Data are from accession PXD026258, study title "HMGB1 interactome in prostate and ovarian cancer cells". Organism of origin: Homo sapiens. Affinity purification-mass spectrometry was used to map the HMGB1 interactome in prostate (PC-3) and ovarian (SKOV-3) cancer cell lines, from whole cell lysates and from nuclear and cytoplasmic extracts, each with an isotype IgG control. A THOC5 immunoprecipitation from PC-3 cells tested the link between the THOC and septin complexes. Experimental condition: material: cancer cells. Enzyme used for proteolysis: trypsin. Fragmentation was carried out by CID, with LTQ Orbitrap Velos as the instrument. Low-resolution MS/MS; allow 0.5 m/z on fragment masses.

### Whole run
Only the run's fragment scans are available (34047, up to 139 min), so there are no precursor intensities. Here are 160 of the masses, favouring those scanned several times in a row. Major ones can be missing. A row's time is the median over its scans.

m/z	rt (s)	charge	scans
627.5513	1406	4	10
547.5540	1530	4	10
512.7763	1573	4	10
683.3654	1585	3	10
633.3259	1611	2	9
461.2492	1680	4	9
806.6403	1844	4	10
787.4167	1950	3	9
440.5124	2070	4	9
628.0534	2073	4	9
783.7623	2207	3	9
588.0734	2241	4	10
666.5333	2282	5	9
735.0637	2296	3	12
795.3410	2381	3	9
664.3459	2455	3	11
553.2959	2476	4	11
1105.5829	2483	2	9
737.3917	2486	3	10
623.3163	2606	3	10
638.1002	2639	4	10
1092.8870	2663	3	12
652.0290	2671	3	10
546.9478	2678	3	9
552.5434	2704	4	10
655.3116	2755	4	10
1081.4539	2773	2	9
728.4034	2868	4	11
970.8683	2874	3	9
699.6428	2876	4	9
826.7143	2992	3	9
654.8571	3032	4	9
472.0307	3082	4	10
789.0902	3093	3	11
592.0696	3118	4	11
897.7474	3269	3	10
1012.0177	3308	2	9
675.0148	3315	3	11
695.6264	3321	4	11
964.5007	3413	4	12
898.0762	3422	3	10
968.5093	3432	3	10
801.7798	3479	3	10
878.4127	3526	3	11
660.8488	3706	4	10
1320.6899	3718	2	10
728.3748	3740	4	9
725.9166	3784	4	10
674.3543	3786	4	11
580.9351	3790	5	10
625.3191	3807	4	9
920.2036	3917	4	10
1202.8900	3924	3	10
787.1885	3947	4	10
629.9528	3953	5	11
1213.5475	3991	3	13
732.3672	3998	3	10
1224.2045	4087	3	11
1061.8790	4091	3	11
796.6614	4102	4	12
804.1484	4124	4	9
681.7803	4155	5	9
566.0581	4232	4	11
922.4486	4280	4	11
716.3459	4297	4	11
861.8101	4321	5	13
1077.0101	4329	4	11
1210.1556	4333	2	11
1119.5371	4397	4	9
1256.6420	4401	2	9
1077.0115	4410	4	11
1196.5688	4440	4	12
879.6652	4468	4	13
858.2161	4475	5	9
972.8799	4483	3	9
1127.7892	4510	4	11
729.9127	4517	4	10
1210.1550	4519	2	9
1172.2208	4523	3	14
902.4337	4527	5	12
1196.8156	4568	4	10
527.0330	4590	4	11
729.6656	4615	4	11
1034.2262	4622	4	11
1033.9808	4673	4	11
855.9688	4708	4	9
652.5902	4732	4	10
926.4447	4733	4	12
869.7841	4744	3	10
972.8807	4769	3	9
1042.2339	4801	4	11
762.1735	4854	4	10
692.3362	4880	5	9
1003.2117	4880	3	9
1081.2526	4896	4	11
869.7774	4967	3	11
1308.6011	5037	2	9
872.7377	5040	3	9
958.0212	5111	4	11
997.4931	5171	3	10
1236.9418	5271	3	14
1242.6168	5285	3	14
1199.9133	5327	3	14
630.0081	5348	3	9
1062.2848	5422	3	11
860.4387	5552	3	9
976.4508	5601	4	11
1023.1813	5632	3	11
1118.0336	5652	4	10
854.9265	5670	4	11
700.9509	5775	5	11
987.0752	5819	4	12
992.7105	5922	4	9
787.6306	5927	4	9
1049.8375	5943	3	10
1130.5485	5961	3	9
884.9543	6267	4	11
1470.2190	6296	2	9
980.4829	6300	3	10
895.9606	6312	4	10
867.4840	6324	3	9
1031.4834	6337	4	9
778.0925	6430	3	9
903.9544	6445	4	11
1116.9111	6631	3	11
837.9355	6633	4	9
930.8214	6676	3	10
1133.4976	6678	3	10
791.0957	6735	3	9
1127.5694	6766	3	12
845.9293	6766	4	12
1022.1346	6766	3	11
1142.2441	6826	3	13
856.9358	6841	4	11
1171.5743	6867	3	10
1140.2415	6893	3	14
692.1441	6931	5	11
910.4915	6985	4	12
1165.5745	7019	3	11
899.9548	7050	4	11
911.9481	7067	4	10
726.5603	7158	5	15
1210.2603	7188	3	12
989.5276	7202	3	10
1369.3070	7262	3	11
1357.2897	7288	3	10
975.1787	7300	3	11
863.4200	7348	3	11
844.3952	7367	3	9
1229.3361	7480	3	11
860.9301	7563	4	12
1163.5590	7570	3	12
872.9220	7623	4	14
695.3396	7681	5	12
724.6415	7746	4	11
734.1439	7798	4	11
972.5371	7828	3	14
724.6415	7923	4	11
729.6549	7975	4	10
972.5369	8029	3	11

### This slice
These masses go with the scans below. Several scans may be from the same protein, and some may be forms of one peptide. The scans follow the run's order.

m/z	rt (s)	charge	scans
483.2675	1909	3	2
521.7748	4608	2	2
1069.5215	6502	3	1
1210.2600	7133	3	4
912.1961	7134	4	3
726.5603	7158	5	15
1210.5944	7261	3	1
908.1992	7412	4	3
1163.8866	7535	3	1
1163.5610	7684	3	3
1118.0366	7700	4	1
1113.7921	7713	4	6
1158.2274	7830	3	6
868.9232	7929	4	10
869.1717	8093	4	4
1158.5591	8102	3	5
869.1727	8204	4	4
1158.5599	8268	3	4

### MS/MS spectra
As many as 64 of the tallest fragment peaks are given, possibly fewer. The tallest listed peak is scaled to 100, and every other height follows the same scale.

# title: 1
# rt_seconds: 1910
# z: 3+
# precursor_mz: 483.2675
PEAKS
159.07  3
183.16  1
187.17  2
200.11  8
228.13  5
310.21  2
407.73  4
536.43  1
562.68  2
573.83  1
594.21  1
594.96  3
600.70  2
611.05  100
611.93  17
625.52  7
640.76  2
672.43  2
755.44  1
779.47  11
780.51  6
Peptide call: no confident match

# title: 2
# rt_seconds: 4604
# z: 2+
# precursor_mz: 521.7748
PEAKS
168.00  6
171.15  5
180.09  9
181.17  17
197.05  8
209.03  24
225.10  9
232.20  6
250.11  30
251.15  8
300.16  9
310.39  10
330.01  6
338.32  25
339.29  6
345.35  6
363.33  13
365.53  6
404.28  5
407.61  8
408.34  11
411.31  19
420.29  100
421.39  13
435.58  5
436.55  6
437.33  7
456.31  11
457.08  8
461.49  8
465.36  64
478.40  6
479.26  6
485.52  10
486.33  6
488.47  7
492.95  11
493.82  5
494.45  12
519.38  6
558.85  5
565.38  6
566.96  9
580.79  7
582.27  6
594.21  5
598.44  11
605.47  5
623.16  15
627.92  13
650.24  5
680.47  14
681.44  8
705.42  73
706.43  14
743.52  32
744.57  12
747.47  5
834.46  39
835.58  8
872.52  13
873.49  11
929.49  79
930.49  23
Peptide call: not identified

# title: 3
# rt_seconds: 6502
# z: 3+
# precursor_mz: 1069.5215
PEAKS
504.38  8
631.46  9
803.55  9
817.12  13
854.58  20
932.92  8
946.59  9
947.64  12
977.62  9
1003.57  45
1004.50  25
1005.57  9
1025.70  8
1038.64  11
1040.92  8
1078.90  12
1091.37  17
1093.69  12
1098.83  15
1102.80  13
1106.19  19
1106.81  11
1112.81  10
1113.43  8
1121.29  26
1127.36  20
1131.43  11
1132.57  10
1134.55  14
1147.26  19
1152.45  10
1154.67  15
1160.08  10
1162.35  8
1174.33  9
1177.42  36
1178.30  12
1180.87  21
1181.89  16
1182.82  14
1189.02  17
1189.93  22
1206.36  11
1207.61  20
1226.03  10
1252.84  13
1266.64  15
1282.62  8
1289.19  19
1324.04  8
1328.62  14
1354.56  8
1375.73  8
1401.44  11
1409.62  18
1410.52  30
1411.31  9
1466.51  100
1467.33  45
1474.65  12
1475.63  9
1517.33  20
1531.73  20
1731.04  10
Peptide call: GLSISGEGGAFEQQAAGAVLDLMGDEAQNLTR selected as M+1
How sure: low, 55%
Fragment matches: 631.46 [y5], 946.59 [y8 +DEA], 1003.57 [y9 +G], 1134.55 [y10 +M], 1189.02 [y22^2], 1474.65 [y29^2], 1252.84 [b26^2], 1004.50 [y9 iso1]

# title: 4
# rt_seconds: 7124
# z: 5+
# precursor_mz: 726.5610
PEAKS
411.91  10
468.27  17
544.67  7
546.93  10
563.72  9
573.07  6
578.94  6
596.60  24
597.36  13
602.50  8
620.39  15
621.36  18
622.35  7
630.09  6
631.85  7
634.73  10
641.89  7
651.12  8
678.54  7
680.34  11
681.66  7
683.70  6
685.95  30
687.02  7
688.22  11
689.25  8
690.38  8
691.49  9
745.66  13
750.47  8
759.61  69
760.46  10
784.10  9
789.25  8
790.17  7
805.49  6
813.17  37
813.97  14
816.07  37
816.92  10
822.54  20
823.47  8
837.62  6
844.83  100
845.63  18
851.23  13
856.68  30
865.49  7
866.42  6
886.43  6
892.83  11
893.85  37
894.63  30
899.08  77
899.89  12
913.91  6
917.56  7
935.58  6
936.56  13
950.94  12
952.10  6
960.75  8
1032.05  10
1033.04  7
Peptide call: FQSSAVMALQEACEAYLVGLFEDTNLCAIHAKR
How sure: high, 90%
Fragment matches: 621.36 [y11^2], 685.95 [y12^2 +E], 759.61 [y13^2 +F], 816.07 [y14^2 +L], 844.83 [y15^2 +G], 893.85 [y16^2 +V], 950.94 [y17^2 +L], 1032.05 [y18^2 +Y], 813.17 [y22^3], 899.08 [y24^3 +QE], 620.39 [b6], 822.54 [b8 +MA], 935.58 [b9 +L], 865.49 [b16^2], 823.47 [b8 iso1]

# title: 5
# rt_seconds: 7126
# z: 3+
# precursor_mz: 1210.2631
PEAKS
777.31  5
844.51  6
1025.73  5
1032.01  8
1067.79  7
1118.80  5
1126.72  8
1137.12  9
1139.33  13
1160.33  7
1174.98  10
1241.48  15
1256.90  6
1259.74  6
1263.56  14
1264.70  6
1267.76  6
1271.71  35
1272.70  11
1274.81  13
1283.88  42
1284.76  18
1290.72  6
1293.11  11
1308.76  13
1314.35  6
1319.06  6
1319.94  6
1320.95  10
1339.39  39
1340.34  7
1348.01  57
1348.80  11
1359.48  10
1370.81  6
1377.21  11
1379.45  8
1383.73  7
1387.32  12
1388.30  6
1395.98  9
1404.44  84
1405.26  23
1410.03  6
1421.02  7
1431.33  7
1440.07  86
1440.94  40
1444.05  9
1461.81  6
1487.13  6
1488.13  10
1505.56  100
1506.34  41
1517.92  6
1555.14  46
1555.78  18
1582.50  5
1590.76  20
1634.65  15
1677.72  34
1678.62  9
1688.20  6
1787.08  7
Peptide call: FQSSAVMALQEACEAYLVGLFEDTNLCAIHAKR
How sure: high, 90%
Fragment matches: 1025.73 [y9], 1126.72 [y10 +T], 1241.48 [y11 +D], 1370.81 [y12 +E], 1517.92 [y13 +F], 844.51 [y15^2 +GL], 1787.08 [y16 +V], 1032.01 [y18^2 +YL], 1067.79 [y19^2 +A], 1283.88 [y23^2], 1348.01 [y24^2 +Q], 1404.44 [y25^2 +L], 1440.07 [y26^2 +A], 1505.56 [y27^2 +M], 1555.14 [y28^2 +V], 1590.76 [y29^2 +A], 1677.72 [y31^2 +SS], 1263.56 [b12], 1359.48 [b25^2], 1274.81 [y23-H2O^2], 1264.70 [b12 iso1]

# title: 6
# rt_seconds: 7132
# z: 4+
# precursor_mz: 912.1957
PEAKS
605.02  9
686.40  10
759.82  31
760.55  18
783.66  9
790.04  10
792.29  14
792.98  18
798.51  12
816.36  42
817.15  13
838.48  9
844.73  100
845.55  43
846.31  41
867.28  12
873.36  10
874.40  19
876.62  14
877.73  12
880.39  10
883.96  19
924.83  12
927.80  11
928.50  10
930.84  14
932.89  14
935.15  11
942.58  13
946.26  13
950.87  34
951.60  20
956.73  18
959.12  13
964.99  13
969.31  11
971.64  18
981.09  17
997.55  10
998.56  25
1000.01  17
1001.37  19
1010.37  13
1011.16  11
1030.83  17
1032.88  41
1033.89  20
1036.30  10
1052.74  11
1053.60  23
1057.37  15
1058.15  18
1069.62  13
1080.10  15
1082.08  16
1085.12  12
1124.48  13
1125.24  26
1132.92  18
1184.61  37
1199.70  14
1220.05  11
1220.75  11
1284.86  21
Compared with scan 4, this peptide measures about 16.99 Da heavier. Recurring here: that scan's y13^2, y14^2 and y17^2.
Peptide call: FQSSAVM[+15.9949]ALQEACEAYLVGLFEDTN[+0.9840]LCAIHAKR
How sure: moderate, 80%
Fragment matches: 798.51 [y7], 759.82 [y13^2], 816.36 [y14^2 +L], 950.87 [y17^2 +LVG], 1032.88 [y18^2 +Y], 1132.92 [y20^2 +EA], 838.48 [b8], 873.36 [b16^2]

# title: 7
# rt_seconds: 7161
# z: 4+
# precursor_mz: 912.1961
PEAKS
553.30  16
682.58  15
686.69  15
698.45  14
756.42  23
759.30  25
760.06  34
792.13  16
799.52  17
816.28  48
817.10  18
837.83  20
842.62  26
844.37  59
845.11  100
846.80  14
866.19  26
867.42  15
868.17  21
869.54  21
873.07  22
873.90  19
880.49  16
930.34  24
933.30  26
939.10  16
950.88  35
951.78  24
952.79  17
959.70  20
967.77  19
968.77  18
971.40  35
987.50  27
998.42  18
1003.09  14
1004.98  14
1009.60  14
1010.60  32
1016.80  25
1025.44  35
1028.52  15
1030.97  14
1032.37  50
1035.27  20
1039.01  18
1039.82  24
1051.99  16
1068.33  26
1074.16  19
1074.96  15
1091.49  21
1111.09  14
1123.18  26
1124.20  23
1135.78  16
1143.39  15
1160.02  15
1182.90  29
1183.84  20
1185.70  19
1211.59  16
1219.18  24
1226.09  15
Peptide call: FQSSAVM[+15.9949]ALQEACEAYLVGLFEDTN[+0.9840]LCAIHAKR
How sure: very low, 15%
Competing matches: FQSSAVM[+15.9949]ALQ[+0.9840]EACEAYLVGLFEDTNLCAIHAKR, very low, 10%; FQSSAVM[+15.9949]ALQEACEAYLVGLFEDTNLCAIHAKR selected as M+1, very low, 10%; FQ[+0.9840]SSAVM[+15.9949]ALQEACEAYLVGLFEDTNLCAIHAKR, very low, 5%
Fragment matches (first sequence): 760.06 [y13^2], 845.11 [y15^2 +GL], 950.88 [y17^2 +LV], 1032.37 [y18^2 +Y], 1068.33 [y19^2 +A]

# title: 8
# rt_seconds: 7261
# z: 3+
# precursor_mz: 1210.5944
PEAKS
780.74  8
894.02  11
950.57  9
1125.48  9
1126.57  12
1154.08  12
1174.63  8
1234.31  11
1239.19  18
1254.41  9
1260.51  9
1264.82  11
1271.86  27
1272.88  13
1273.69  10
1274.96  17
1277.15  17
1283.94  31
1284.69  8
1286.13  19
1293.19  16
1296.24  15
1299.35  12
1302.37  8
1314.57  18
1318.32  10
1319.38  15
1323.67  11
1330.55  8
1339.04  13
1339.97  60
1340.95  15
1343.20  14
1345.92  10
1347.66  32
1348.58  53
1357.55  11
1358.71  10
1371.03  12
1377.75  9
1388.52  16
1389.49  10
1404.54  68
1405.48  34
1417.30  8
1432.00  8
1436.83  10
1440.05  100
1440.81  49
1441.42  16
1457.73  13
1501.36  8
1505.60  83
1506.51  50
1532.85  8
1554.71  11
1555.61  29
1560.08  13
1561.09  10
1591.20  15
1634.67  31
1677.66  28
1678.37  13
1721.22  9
Peptide call: FQSSAVMALQEACEAYLVGLFEDTNLCAIHAKR selected as M+1
How sure: moderate, 75%
Competing matches: FQSSAVMALQ[+0.9840]EACEAYLVGLFEDTNLCAIHAKR, very low, 5%
The 1 Da shift has two readings: isotope or deamidation.
Fragment matches (first sequence): 1126.57 [y10], 894.02 [y16^2], 950.57 [y17^2 +L], 1283.94 [y23^2], 1347.66 [y24^2 +Q], 1404.54 [y25^2 +L], 1440.05 [y26^2 +A], 1505.60 [y27^2 +M], 1554.71 [y28^2 +V], 1677.66 [y31^2 +SSA], 1302.37 [b24^2], 1560.08 [b29^2], 1348.58 [b13-H2O], 1174.63 [b11-H2O or y21-H2O^2]

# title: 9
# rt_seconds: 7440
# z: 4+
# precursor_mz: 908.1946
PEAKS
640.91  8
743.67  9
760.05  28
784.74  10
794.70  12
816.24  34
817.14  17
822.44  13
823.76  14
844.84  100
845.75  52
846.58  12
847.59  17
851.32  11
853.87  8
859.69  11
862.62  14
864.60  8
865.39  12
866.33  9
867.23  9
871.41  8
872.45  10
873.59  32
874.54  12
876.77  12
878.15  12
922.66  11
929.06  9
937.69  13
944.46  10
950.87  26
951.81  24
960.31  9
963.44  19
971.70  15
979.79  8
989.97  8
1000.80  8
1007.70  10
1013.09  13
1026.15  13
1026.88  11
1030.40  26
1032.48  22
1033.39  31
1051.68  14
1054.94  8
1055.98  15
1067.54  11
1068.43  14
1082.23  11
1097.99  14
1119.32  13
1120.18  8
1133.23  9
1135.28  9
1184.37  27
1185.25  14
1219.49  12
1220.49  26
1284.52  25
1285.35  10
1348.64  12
Against scan 4, the neutral mass is about 0.98 Da heavier. Recurring here: that scan's b8, b16^2, y14^2, y15^2 and y18^2.
Peptide call: FQSSAVMALQEACEAYLVGLFEDTN[+0.9840]LCAIHAKR
How sure: moderate, 70%
Fragment matches: 816.24 [y14^2], 844.84 [y15^2 +G], 1032.48 [y18^2 +YLV], 1184.37 [y21^2 +CEA], 822.44 [b8], 865.39 [b16^2], 971.70 [b18^2 +LV], 1348.64 [b13-H2O or y24^2]

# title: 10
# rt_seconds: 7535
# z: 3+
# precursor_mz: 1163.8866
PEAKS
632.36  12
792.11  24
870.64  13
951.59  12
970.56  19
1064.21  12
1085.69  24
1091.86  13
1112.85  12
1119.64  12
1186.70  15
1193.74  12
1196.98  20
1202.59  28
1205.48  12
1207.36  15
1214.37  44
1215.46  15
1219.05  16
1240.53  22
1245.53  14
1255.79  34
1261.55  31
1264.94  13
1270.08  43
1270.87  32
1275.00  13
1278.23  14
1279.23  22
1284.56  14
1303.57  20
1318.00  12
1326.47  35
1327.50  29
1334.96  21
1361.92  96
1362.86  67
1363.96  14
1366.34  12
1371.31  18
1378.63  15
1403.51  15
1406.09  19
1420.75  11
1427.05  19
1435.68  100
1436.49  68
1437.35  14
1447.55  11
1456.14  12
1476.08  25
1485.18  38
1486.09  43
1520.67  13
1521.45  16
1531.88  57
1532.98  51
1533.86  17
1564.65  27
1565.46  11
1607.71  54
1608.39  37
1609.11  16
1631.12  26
Peptide call: FQSSAVM[+15.9949]ALQ[+0.9840]EACEAYLVGLFEDTNLCAIHAK
How sure: low, 40%
Competing matches: FQSSAVM[+15.9949]ALQEACEAYLVGLFEDTN[+0.9840]LCAIHAK, very low, 35%
The site of the modification is ambiguous.
Fragment matches (first sequence): 970.56 [y9], 1085.69 [y10 +D], 1361.92 [y12 +FE], 1531.88 [y14 +GL], 1631.12 [y15 +V], 1270.08 [y23^2], 1326.47 [y24^2 +L], 1435.68 [y26^2 +M[+15.9949]A], 1485.18 [y27^2 +V], 1564.65 [y29^2 +SA], 1607.71 [y30^2 +S], 951.59 [b9], 1362.86 [y12 iso1], 1532.98 [y14 iso1]

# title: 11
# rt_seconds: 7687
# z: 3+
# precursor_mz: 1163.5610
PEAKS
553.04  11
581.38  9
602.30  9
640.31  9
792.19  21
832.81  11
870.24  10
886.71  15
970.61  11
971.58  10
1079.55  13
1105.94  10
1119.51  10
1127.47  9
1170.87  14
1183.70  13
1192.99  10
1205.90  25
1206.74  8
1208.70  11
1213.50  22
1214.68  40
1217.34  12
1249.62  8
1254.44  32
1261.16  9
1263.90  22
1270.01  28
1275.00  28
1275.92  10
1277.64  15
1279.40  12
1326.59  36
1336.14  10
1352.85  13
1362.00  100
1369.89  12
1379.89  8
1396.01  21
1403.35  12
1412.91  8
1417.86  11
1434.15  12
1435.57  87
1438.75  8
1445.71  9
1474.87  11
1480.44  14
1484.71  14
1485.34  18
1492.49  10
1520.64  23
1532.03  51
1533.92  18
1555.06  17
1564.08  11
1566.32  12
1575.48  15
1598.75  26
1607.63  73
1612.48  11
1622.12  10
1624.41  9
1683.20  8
Against scan 5, the neutral mass is about 140.11 Da lighter. Shifted by that mass, divided by the ion's charge: scan 5's y27^2 to 1435.57 (y26^2 here), y29^2 to 1520.64 (y28^2 here), y31^2 to 1607.63 (y30^2 here).
Peptide call: FQSSAVM[+15.9949]ALQEACEAYLVGLFEDTNLCAIHAK
How sure: high, 90%
Fragment matches: 970.61 [y9], 1214.68 [y11 +ED], 1474.87 [y13 +LF], 1532.03 [y14 +G], 1105.94 [y20^2], 1205.90 [y22^2 +EA], 1270.01 [y23^2 +Q], 1326.59 [y24^2 +L], 1435.57 [y26^2 +M[+15.9949]A], 1520.64 [y28^2 +AV], 1564.08 [y29^2 +S], 1607.63 [y30^2 +S], 1079.55 [b10], 1208.70 [b11 +E], 1362.00 [y12 or y25^2]

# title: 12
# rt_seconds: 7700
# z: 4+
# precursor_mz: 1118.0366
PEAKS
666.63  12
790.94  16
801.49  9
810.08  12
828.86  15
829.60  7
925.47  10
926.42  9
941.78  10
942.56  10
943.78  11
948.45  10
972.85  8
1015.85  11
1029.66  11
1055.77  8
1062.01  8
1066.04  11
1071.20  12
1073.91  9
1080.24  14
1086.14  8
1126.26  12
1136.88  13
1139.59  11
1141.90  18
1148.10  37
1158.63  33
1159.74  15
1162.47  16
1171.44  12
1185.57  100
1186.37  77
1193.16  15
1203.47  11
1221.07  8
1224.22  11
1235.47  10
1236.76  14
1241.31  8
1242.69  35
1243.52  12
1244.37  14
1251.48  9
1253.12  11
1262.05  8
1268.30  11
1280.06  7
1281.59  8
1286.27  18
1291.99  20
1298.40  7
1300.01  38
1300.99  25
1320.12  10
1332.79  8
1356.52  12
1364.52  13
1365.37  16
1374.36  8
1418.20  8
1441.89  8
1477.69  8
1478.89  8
Peptide call: QALDM[+15.9949]ILDLEPDEELEDNPNQSDLIEQ[+0.9840]AAEMLYGLIHAR
How sure: very low, 30%
Competing matches: QALDM[+15.9949]ILDLEPDEELEDNPN[+0.9840]QSDLIEQAAEMLYGLIHAR, very low, 25%; QALDM[+15.9949]ILDLEPDEELEDNPNQ[+0.9840]SDLIEQAAEMLYGLIHAR, very low, 20%; QALDM[+15.9949]ILDLEPDEELEDN[+0.9840]PNQSDLIEQAAEMLYGLIHAR, very low, 5%
The site of the modification is ambiguous.
Fragment matches (first sequence): 829.60 [y7], 942.56 [y8 +L], 1080.24 [y19^2], 790.94 [y21^3 +PN], 1242.69 [y22^2 +N], 1300.01 [y23^2 +D], 1364.52 [y24^2 +E], 801.49 [b7], 1029.66 [b9 +DL], 1158.63 [b10 +E], 1185.57 [y21^2 or y31^3], 1159.74 [b10 iso1]

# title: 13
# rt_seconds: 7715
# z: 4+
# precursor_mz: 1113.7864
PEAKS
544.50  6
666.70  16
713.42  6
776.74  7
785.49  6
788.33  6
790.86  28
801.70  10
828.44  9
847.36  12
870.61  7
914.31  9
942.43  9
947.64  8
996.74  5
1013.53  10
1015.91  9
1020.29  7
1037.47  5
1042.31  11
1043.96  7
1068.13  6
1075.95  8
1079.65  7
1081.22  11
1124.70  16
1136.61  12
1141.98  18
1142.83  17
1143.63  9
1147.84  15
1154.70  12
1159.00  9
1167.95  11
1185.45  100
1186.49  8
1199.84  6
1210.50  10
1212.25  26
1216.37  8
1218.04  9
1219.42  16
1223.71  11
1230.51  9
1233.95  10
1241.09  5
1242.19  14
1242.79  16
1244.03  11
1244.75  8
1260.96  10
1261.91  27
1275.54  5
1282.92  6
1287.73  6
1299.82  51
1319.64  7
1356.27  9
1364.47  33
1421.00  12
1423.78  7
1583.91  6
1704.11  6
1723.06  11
Peptide call: QALDMILDLEPDEELEDNPNQSDLIEQAAEMLYGLIHAR
How sure: high, 90%
Fragment matches: 942.43 [y8], 801.70 [y14^2], 1079.65 [y19^2], 1136.61 [y20^2 +N], 1185.45 [y21^2 +P], 1242.19 [y22^2 +N], 828.44 [y22^3], 1299.82 [y23^2 +D], 1364.47 [y24^2 +E], 1421.00 [y25^2 +L], 947.64 [y25^3], 1260.96 [y33^3], 785.49 [b7], 1013.53 [b9 +DL], 1212.25 [b21^2], 1583.91 [y14-H2O], 1124.70 [b10-H2O]

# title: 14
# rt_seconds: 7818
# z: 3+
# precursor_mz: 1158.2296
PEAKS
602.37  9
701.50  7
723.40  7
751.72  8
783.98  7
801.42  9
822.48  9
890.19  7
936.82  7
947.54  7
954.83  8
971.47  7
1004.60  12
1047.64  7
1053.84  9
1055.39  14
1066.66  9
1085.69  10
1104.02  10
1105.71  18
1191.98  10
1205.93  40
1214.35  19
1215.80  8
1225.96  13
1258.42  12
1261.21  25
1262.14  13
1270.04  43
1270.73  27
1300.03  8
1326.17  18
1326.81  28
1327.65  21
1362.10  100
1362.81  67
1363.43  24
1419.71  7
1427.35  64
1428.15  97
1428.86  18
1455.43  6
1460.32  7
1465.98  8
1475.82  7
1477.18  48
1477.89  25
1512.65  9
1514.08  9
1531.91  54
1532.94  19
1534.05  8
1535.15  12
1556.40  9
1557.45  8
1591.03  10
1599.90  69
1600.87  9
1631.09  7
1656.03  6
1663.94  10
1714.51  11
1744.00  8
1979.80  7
Compared with scan 11, this peptide measures about 15.99 Da lighter. Recurring here: scan 11's y14, y20^2, y22^2, y23^2 and y24^2. Shifted by that mass, divided by the ion's charge: that scan's y26^2 to 1427.35, y28^2 to 1512.65.
Peptide call: FQSSAVMALQEACEAYLVGLFEDTNLCAIHAK
How sure: high, 90%
Fragment matches: 1085.69 [y10], 1531.91 [y14], 1631.09 [y15 +V], 1744.00 [y16 +L], 1105.71 [y20^2], 1205.93 [y22^2 +EA], 1270.04 [y23^2 +Q], 1326.17 [y24^2 +L], 1362.10 [y25^2 +A], 1427.35 [y26^2 +M], 1477.18 [y27^2 +V], 1512.65 [y28^2 +A], 1066.66 [y30^3 +SS], 822.48 [b8], 783.98 [b15^2], 971.47 [b18^2 +YLV], 602.37 [b6-H2O], 1477.89 [b14-H2O], 1047.64 [b20-H2O^2], 723.40 [a7], 1532.94 [y14 iso1]

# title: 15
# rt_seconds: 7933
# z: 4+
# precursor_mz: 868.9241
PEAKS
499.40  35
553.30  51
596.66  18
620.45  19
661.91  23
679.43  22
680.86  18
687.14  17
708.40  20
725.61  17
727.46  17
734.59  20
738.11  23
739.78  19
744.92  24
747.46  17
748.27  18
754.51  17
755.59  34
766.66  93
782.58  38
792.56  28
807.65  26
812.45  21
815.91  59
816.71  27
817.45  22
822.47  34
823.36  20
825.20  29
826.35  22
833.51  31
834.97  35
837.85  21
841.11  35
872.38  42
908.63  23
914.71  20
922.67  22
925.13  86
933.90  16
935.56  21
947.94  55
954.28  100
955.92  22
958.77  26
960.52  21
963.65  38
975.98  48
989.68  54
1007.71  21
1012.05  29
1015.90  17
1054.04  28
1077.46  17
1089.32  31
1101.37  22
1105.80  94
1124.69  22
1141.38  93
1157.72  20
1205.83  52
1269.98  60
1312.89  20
The same neutral mass as scan 14, in a different charge state, but 2 min later. The peaks in common include scan 14's b8, y20^2, y22^2 and y23^2.
Peptide call: FQSSAVMALQEACEAYLVGLFEDTNLCAIHAK
How sure: high, 90%
Fragment matches: 755.59 [y7], 766.66 [y14^2], 815.91 [y15^2 +V], 872.38 [y16^2 +L], 954.28 [y17^2 +Y], 989.68 [y18^2 +A], 1054.04 [y19^2 +E], 1105.80 [y20^2 +C], 1141.38 [y21^2 +A], 1205.83 [y22^2 +E], 1269.98 [y23^2 +Q], 620.45 [b6], 822.47 [b8 +MA], 935.56 [b9 +L], 823.36 [b8 iso1]

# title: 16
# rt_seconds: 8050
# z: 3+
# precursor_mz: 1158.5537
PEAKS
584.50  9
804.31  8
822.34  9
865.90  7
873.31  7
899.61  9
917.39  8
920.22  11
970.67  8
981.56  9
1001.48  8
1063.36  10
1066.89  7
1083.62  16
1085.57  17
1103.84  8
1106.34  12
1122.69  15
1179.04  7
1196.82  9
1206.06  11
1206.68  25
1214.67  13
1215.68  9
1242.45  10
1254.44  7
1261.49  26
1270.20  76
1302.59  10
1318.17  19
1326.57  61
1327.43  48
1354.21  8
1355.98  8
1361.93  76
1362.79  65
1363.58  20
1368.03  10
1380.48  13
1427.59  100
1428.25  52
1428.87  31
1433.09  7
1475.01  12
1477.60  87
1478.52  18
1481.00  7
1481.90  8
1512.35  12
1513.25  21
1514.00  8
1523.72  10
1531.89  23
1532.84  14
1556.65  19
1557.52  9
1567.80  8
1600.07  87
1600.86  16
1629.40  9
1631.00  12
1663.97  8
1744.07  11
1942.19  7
Peptide call: FQSSAVMALQ[+0.9840]EACEAYLVGLFEDTNLCAIHAK
How sure: very low, 20%
Competing matches: FQSSAVMALQEACEAYLVGLFEDTN[+0.9840]LCAIHAK, very low, 20%
The site of the modification is ambiguous.
Fragment matches (first sequence): 970.67 [y9], 1085.57 [y10 +D], 1214.67 [y11 +E], 1361.93 [y12 +F], 1475.01 [y13 +L], 1531.89 [y14 +G], 1631.00 [y15 +V], 1744.07 [y16 +L], 1206.06 [y22^2], 1270.20 [y23^2 +Q[+0.9840]], 1326.57 [y24^2 +L], 1427.59 [y26^2 +MA], 1477.60 [y27^2 +V], 1556.65 [y29^2 +SA], 1600.07 [y30^2 +S], 1066.89 [y30^3], 1663.97 [y31^2 +Q], 822.34 [b8], 1567.80 [b15], 865.90 [b16^2 +Y], 917.39 [b9-H2O], 804.31 [y22^3 or b8-H2O], 1196.82 [y22-H2O^2 or y11-H2O], 1215.68 [y11 iso1], 1362.79 [y12 iso1], 1532.84 [y14 iso1]

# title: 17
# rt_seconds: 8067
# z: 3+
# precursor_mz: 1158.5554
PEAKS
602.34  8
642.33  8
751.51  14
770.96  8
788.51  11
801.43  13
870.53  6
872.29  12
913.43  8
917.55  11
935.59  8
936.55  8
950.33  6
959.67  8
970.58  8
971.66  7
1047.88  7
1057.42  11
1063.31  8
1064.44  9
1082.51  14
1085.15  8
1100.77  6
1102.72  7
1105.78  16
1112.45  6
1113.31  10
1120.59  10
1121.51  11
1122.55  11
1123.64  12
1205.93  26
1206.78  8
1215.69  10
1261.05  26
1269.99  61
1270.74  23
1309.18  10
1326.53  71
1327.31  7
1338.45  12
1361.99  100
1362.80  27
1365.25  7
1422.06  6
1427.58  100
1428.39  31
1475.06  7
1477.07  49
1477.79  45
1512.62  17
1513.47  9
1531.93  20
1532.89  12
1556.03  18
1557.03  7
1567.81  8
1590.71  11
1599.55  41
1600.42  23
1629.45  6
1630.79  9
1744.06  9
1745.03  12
Peptide call: FQSSAVMALQEACEAYLVGLFEDTN[+0.9840]LCAIHAK
How sure: low, 45%
Competing matches: FQSSAVMALQ[+0.9840]EACEAYLVGLFEDTNLCAIHAK, low, 40%
The site of the modification is ambiguous.
Fragment matches (first sequence): 642.33 [y6], 870.53 [y8 +N[+0.9840]L], 1215.69 [y11 +EDT], 1745.03 [y16], 1269.99 [y23^2], 1326.53 [y24^2 +L], 1361.99 [y25^2 +A], 1427.58 [y26^2 +M], 1477.07 [y27^2 +V], 1599.55 [y30^2 +SSA], 751.51 [b7], 935.59 [b9 +AL], 602.34 [b6-H2O], 917.55 [b9-H2O], 1047.88 [b20-H2O^2]

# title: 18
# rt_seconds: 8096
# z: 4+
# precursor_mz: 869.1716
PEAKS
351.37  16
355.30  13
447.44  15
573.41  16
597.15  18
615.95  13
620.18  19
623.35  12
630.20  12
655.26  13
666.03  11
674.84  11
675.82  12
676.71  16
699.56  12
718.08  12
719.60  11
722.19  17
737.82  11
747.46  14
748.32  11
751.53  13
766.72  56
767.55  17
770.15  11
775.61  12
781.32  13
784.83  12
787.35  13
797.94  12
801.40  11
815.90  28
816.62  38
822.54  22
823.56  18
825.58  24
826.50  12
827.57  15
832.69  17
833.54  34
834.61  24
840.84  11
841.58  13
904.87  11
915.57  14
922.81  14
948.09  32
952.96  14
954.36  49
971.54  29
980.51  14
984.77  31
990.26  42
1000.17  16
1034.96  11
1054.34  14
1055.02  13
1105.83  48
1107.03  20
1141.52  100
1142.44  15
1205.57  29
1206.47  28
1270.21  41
Compared with scan 15, the neutral mass is about 0.99 Da heavier. Shared peaks include scan 15's b6, b8, y17^2, y20^2, y21^2 and y23^2.
Peptide call: FQSSAVMALQEACEAYLVGLFEDTN[+0.9840]LCAIHAK
How sure: low, 60%
Competing matches: FQSSAVMALQEACEAYLVGLFEDTNLCAIHAK selected as M+1, very low, 5%
The 1 Da shift has two readings: isotope or deamidation.
Fragment matches (first sequence): 355.30 [y3 +HAK], 971.54 [y9], 816.62 [y15^2], 954.36 [y17^2 +YL], 990.26 [y18^2 +A], 1055.02 [y19^2 +E], 1105.83 [y20^2 +C], 1141.52 [y21^2 +A], 1270.21 [y23^2 +QE], 620.18 [b6], 751.53 [b7 +M], 822.54 [b8 +A], 1000.17 [b19^2]

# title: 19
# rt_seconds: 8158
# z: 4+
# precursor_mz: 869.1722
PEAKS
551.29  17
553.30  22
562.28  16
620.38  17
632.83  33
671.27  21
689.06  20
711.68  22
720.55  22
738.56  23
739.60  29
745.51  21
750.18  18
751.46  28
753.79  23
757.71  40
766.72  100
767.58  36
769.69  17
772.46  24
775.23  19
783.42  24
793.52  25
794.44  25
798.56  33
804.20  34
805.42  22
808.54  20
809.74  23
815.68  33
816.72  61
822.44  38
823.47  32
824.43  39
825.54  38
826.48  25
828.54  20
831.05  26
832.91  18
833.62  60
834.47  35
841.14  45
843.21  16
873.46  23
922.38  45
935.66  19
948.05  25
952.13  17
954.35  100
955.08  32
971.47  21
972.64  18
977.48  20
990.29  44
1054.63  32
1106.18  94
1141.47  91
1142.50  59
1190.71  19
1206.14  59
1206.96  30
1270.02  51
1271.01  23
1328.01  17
Relative to scan 15, the neutral mass is about 0.99 Da heavier. Recurring here: that scan's b6, b8, b9, y17^2, y20^2, y21^2, y22^2 and y23^2.
Peptide call: FQSSAVMALQEACEAYLVGLFEDTN[+0.9840]LCAIHAK
How sure: moderate, 70%
Fragment matches: 971.47 [y9], 954.35 [y17^2], 990.29 [y18^2 +A], 1054.63 [y19^2 +E], 1106.18 [y20^2 +C], 1141.47 [y21^2 +A], 1206.14 [y22^2 +E], 1270.02 [y23^2 +Q], 620.38 [b6], 751.46 [b7 +M], 822.44 [b8 +A], 935.66 [b9 +L], 922.38 [b17^2]

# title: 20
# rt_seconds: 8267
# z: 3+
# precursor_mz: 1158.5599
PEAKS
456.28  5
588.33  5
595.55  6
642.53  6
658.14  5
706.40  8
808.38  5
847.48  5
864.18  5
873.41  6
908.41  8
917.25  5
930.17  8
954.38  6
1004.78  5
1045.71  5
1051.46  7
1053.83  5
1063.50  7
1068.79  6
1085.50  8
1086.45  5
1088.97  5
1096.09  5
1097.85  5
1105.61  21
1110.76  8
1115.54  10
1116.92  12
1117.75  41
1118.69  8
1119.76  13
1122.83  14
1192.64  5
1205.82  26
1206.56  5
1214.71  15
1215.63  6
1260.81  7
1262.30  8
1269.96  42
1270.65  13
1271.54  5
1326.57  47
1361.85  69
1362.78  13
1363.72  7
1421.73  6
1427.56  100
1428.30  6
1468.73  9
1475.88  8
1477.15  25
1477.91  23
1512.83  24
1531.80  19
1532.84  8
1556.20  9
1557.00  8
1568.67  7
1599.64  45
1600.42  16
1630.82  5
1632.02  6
Compared with scan 14, the neutral mass is about 0.99 Da heavier. Shared peaks include that scan's y22^2, y23^2, y24^2, y25^2, y26^2, y27^2 and y28^2.
Peptide call: FQSSAVMALQEACEAYLVGLFEDTN[+0.9840]LCAIHAK
How sure: moderate, 70%
Fragment matches: 642.53 [y6], 1475.88 [y13], 1205.82 [y22^2], 1269.96 [y23^2 +Q], 1326.57 [y24^2 +L], 1361.85 [y25^2 +A], 1427.56 [y26^2 +M], 1477.15 [y27^2 +V], 1512.83 [y28^2 +A], 1556.20 [y29^2 +S], 1599.64 [y30^2 +S], 1063.50 [b10], 1192.64 [b11 +E]

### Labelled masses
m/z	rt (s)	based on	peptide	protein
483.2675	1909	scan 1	unknown	-
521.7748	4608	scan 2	unknown	-
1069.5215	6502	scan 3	GLSISGEGGAFEQQAAGAVLDLMGDEAQNLTR selected as M+1 (uncertain)	DDX54, if the peptide is right
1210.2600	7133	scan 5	FQSSAVMALQEACEAYLVGLFEDTNLCAIHAKR	H3C1
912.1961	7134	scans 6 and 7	FQSSAVM[+15.9949]ALQEACEAYLVGLFEDTN[+0.9840]LCAIHAKR (uncertain)	H3C1, if the peptide is right
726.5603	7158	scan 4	FQSSAVMALQEACEAYLVGLFEDTNLCAIHAKR	H3C1
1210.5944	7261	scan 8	FQSSAVMALQEACEAYLVGLFEDTNLCAIHAKR selected as M+1 (uncertain)	H3C1
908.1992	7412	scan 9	FQSSAVMALQEACEAYLVGLFEDTN[+0.9840]LCAIHAKR (uncertain)	H3C1, if the peptide is right
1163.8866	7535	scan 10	FQSSAVM[+15.9949]ALQ[+0.9840]EACEAYLVGLFEDTNLCAIHAK (only a guess)	H3C1, if the peptide is right
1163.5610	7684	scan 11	FQSSAVM[+15.9949]ALQEACEAYLVGLFEDTNLCAIHAK	H3C1
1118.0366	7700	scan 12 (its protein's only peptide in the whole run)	QALDM[+15.9949]ILDLEPDEELEDNPNQSDLIEQ[+0.9840]AAEMLYGLIHAR (only a guess)	CSNK2B, if the peptide is right (rests on one peptide)
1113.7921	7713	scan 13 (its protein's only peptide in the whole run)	QALDMILDLEPDEELEDNPNQSDLIEQAAEMLYGLIHAR	CSNK2B (rests on one peptide)
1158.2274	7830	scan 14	FQSSAVMALQEACEAYLVGLFEDTNLCAIHAK	H3C1
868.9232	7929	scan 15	FQSSAVMALQEACEAYLVGLFEDTNLCAIHAK	H3C1
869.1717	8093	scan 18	FQSSAVMALQEACEAYLVGLFEDTN[+0.9840]LCAIHAK (uncertain)	H3C1, if the peptide is right
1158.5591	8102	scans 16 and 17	FQSSAVMALQEACEAYLVGLFEDTN[+0.9840]LCAIHAK (site uncertain)	H3C1
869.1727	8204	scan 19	FQSSAVMALQEACEAYLVGLFEDTN[+0.9840]LCAIHAK (uncertain)	H3C1, if the peptide is right
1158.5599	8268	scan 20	FQSSAVMALQEACEAYLVGLFEDTN[+0.9840]LCAIHAK (uncertain)	H3C1, if the peptide is right

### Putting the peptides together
- Scans 4, 5, 8, 11, 14, 15 and 17: 2 peptides of Histone H3.1 (H3C1, P68431). These scans cover residues 85-117 of its 136 residues. Scans 6, 7, 9, 10, 16, 18, 19 and 20 may belong here too.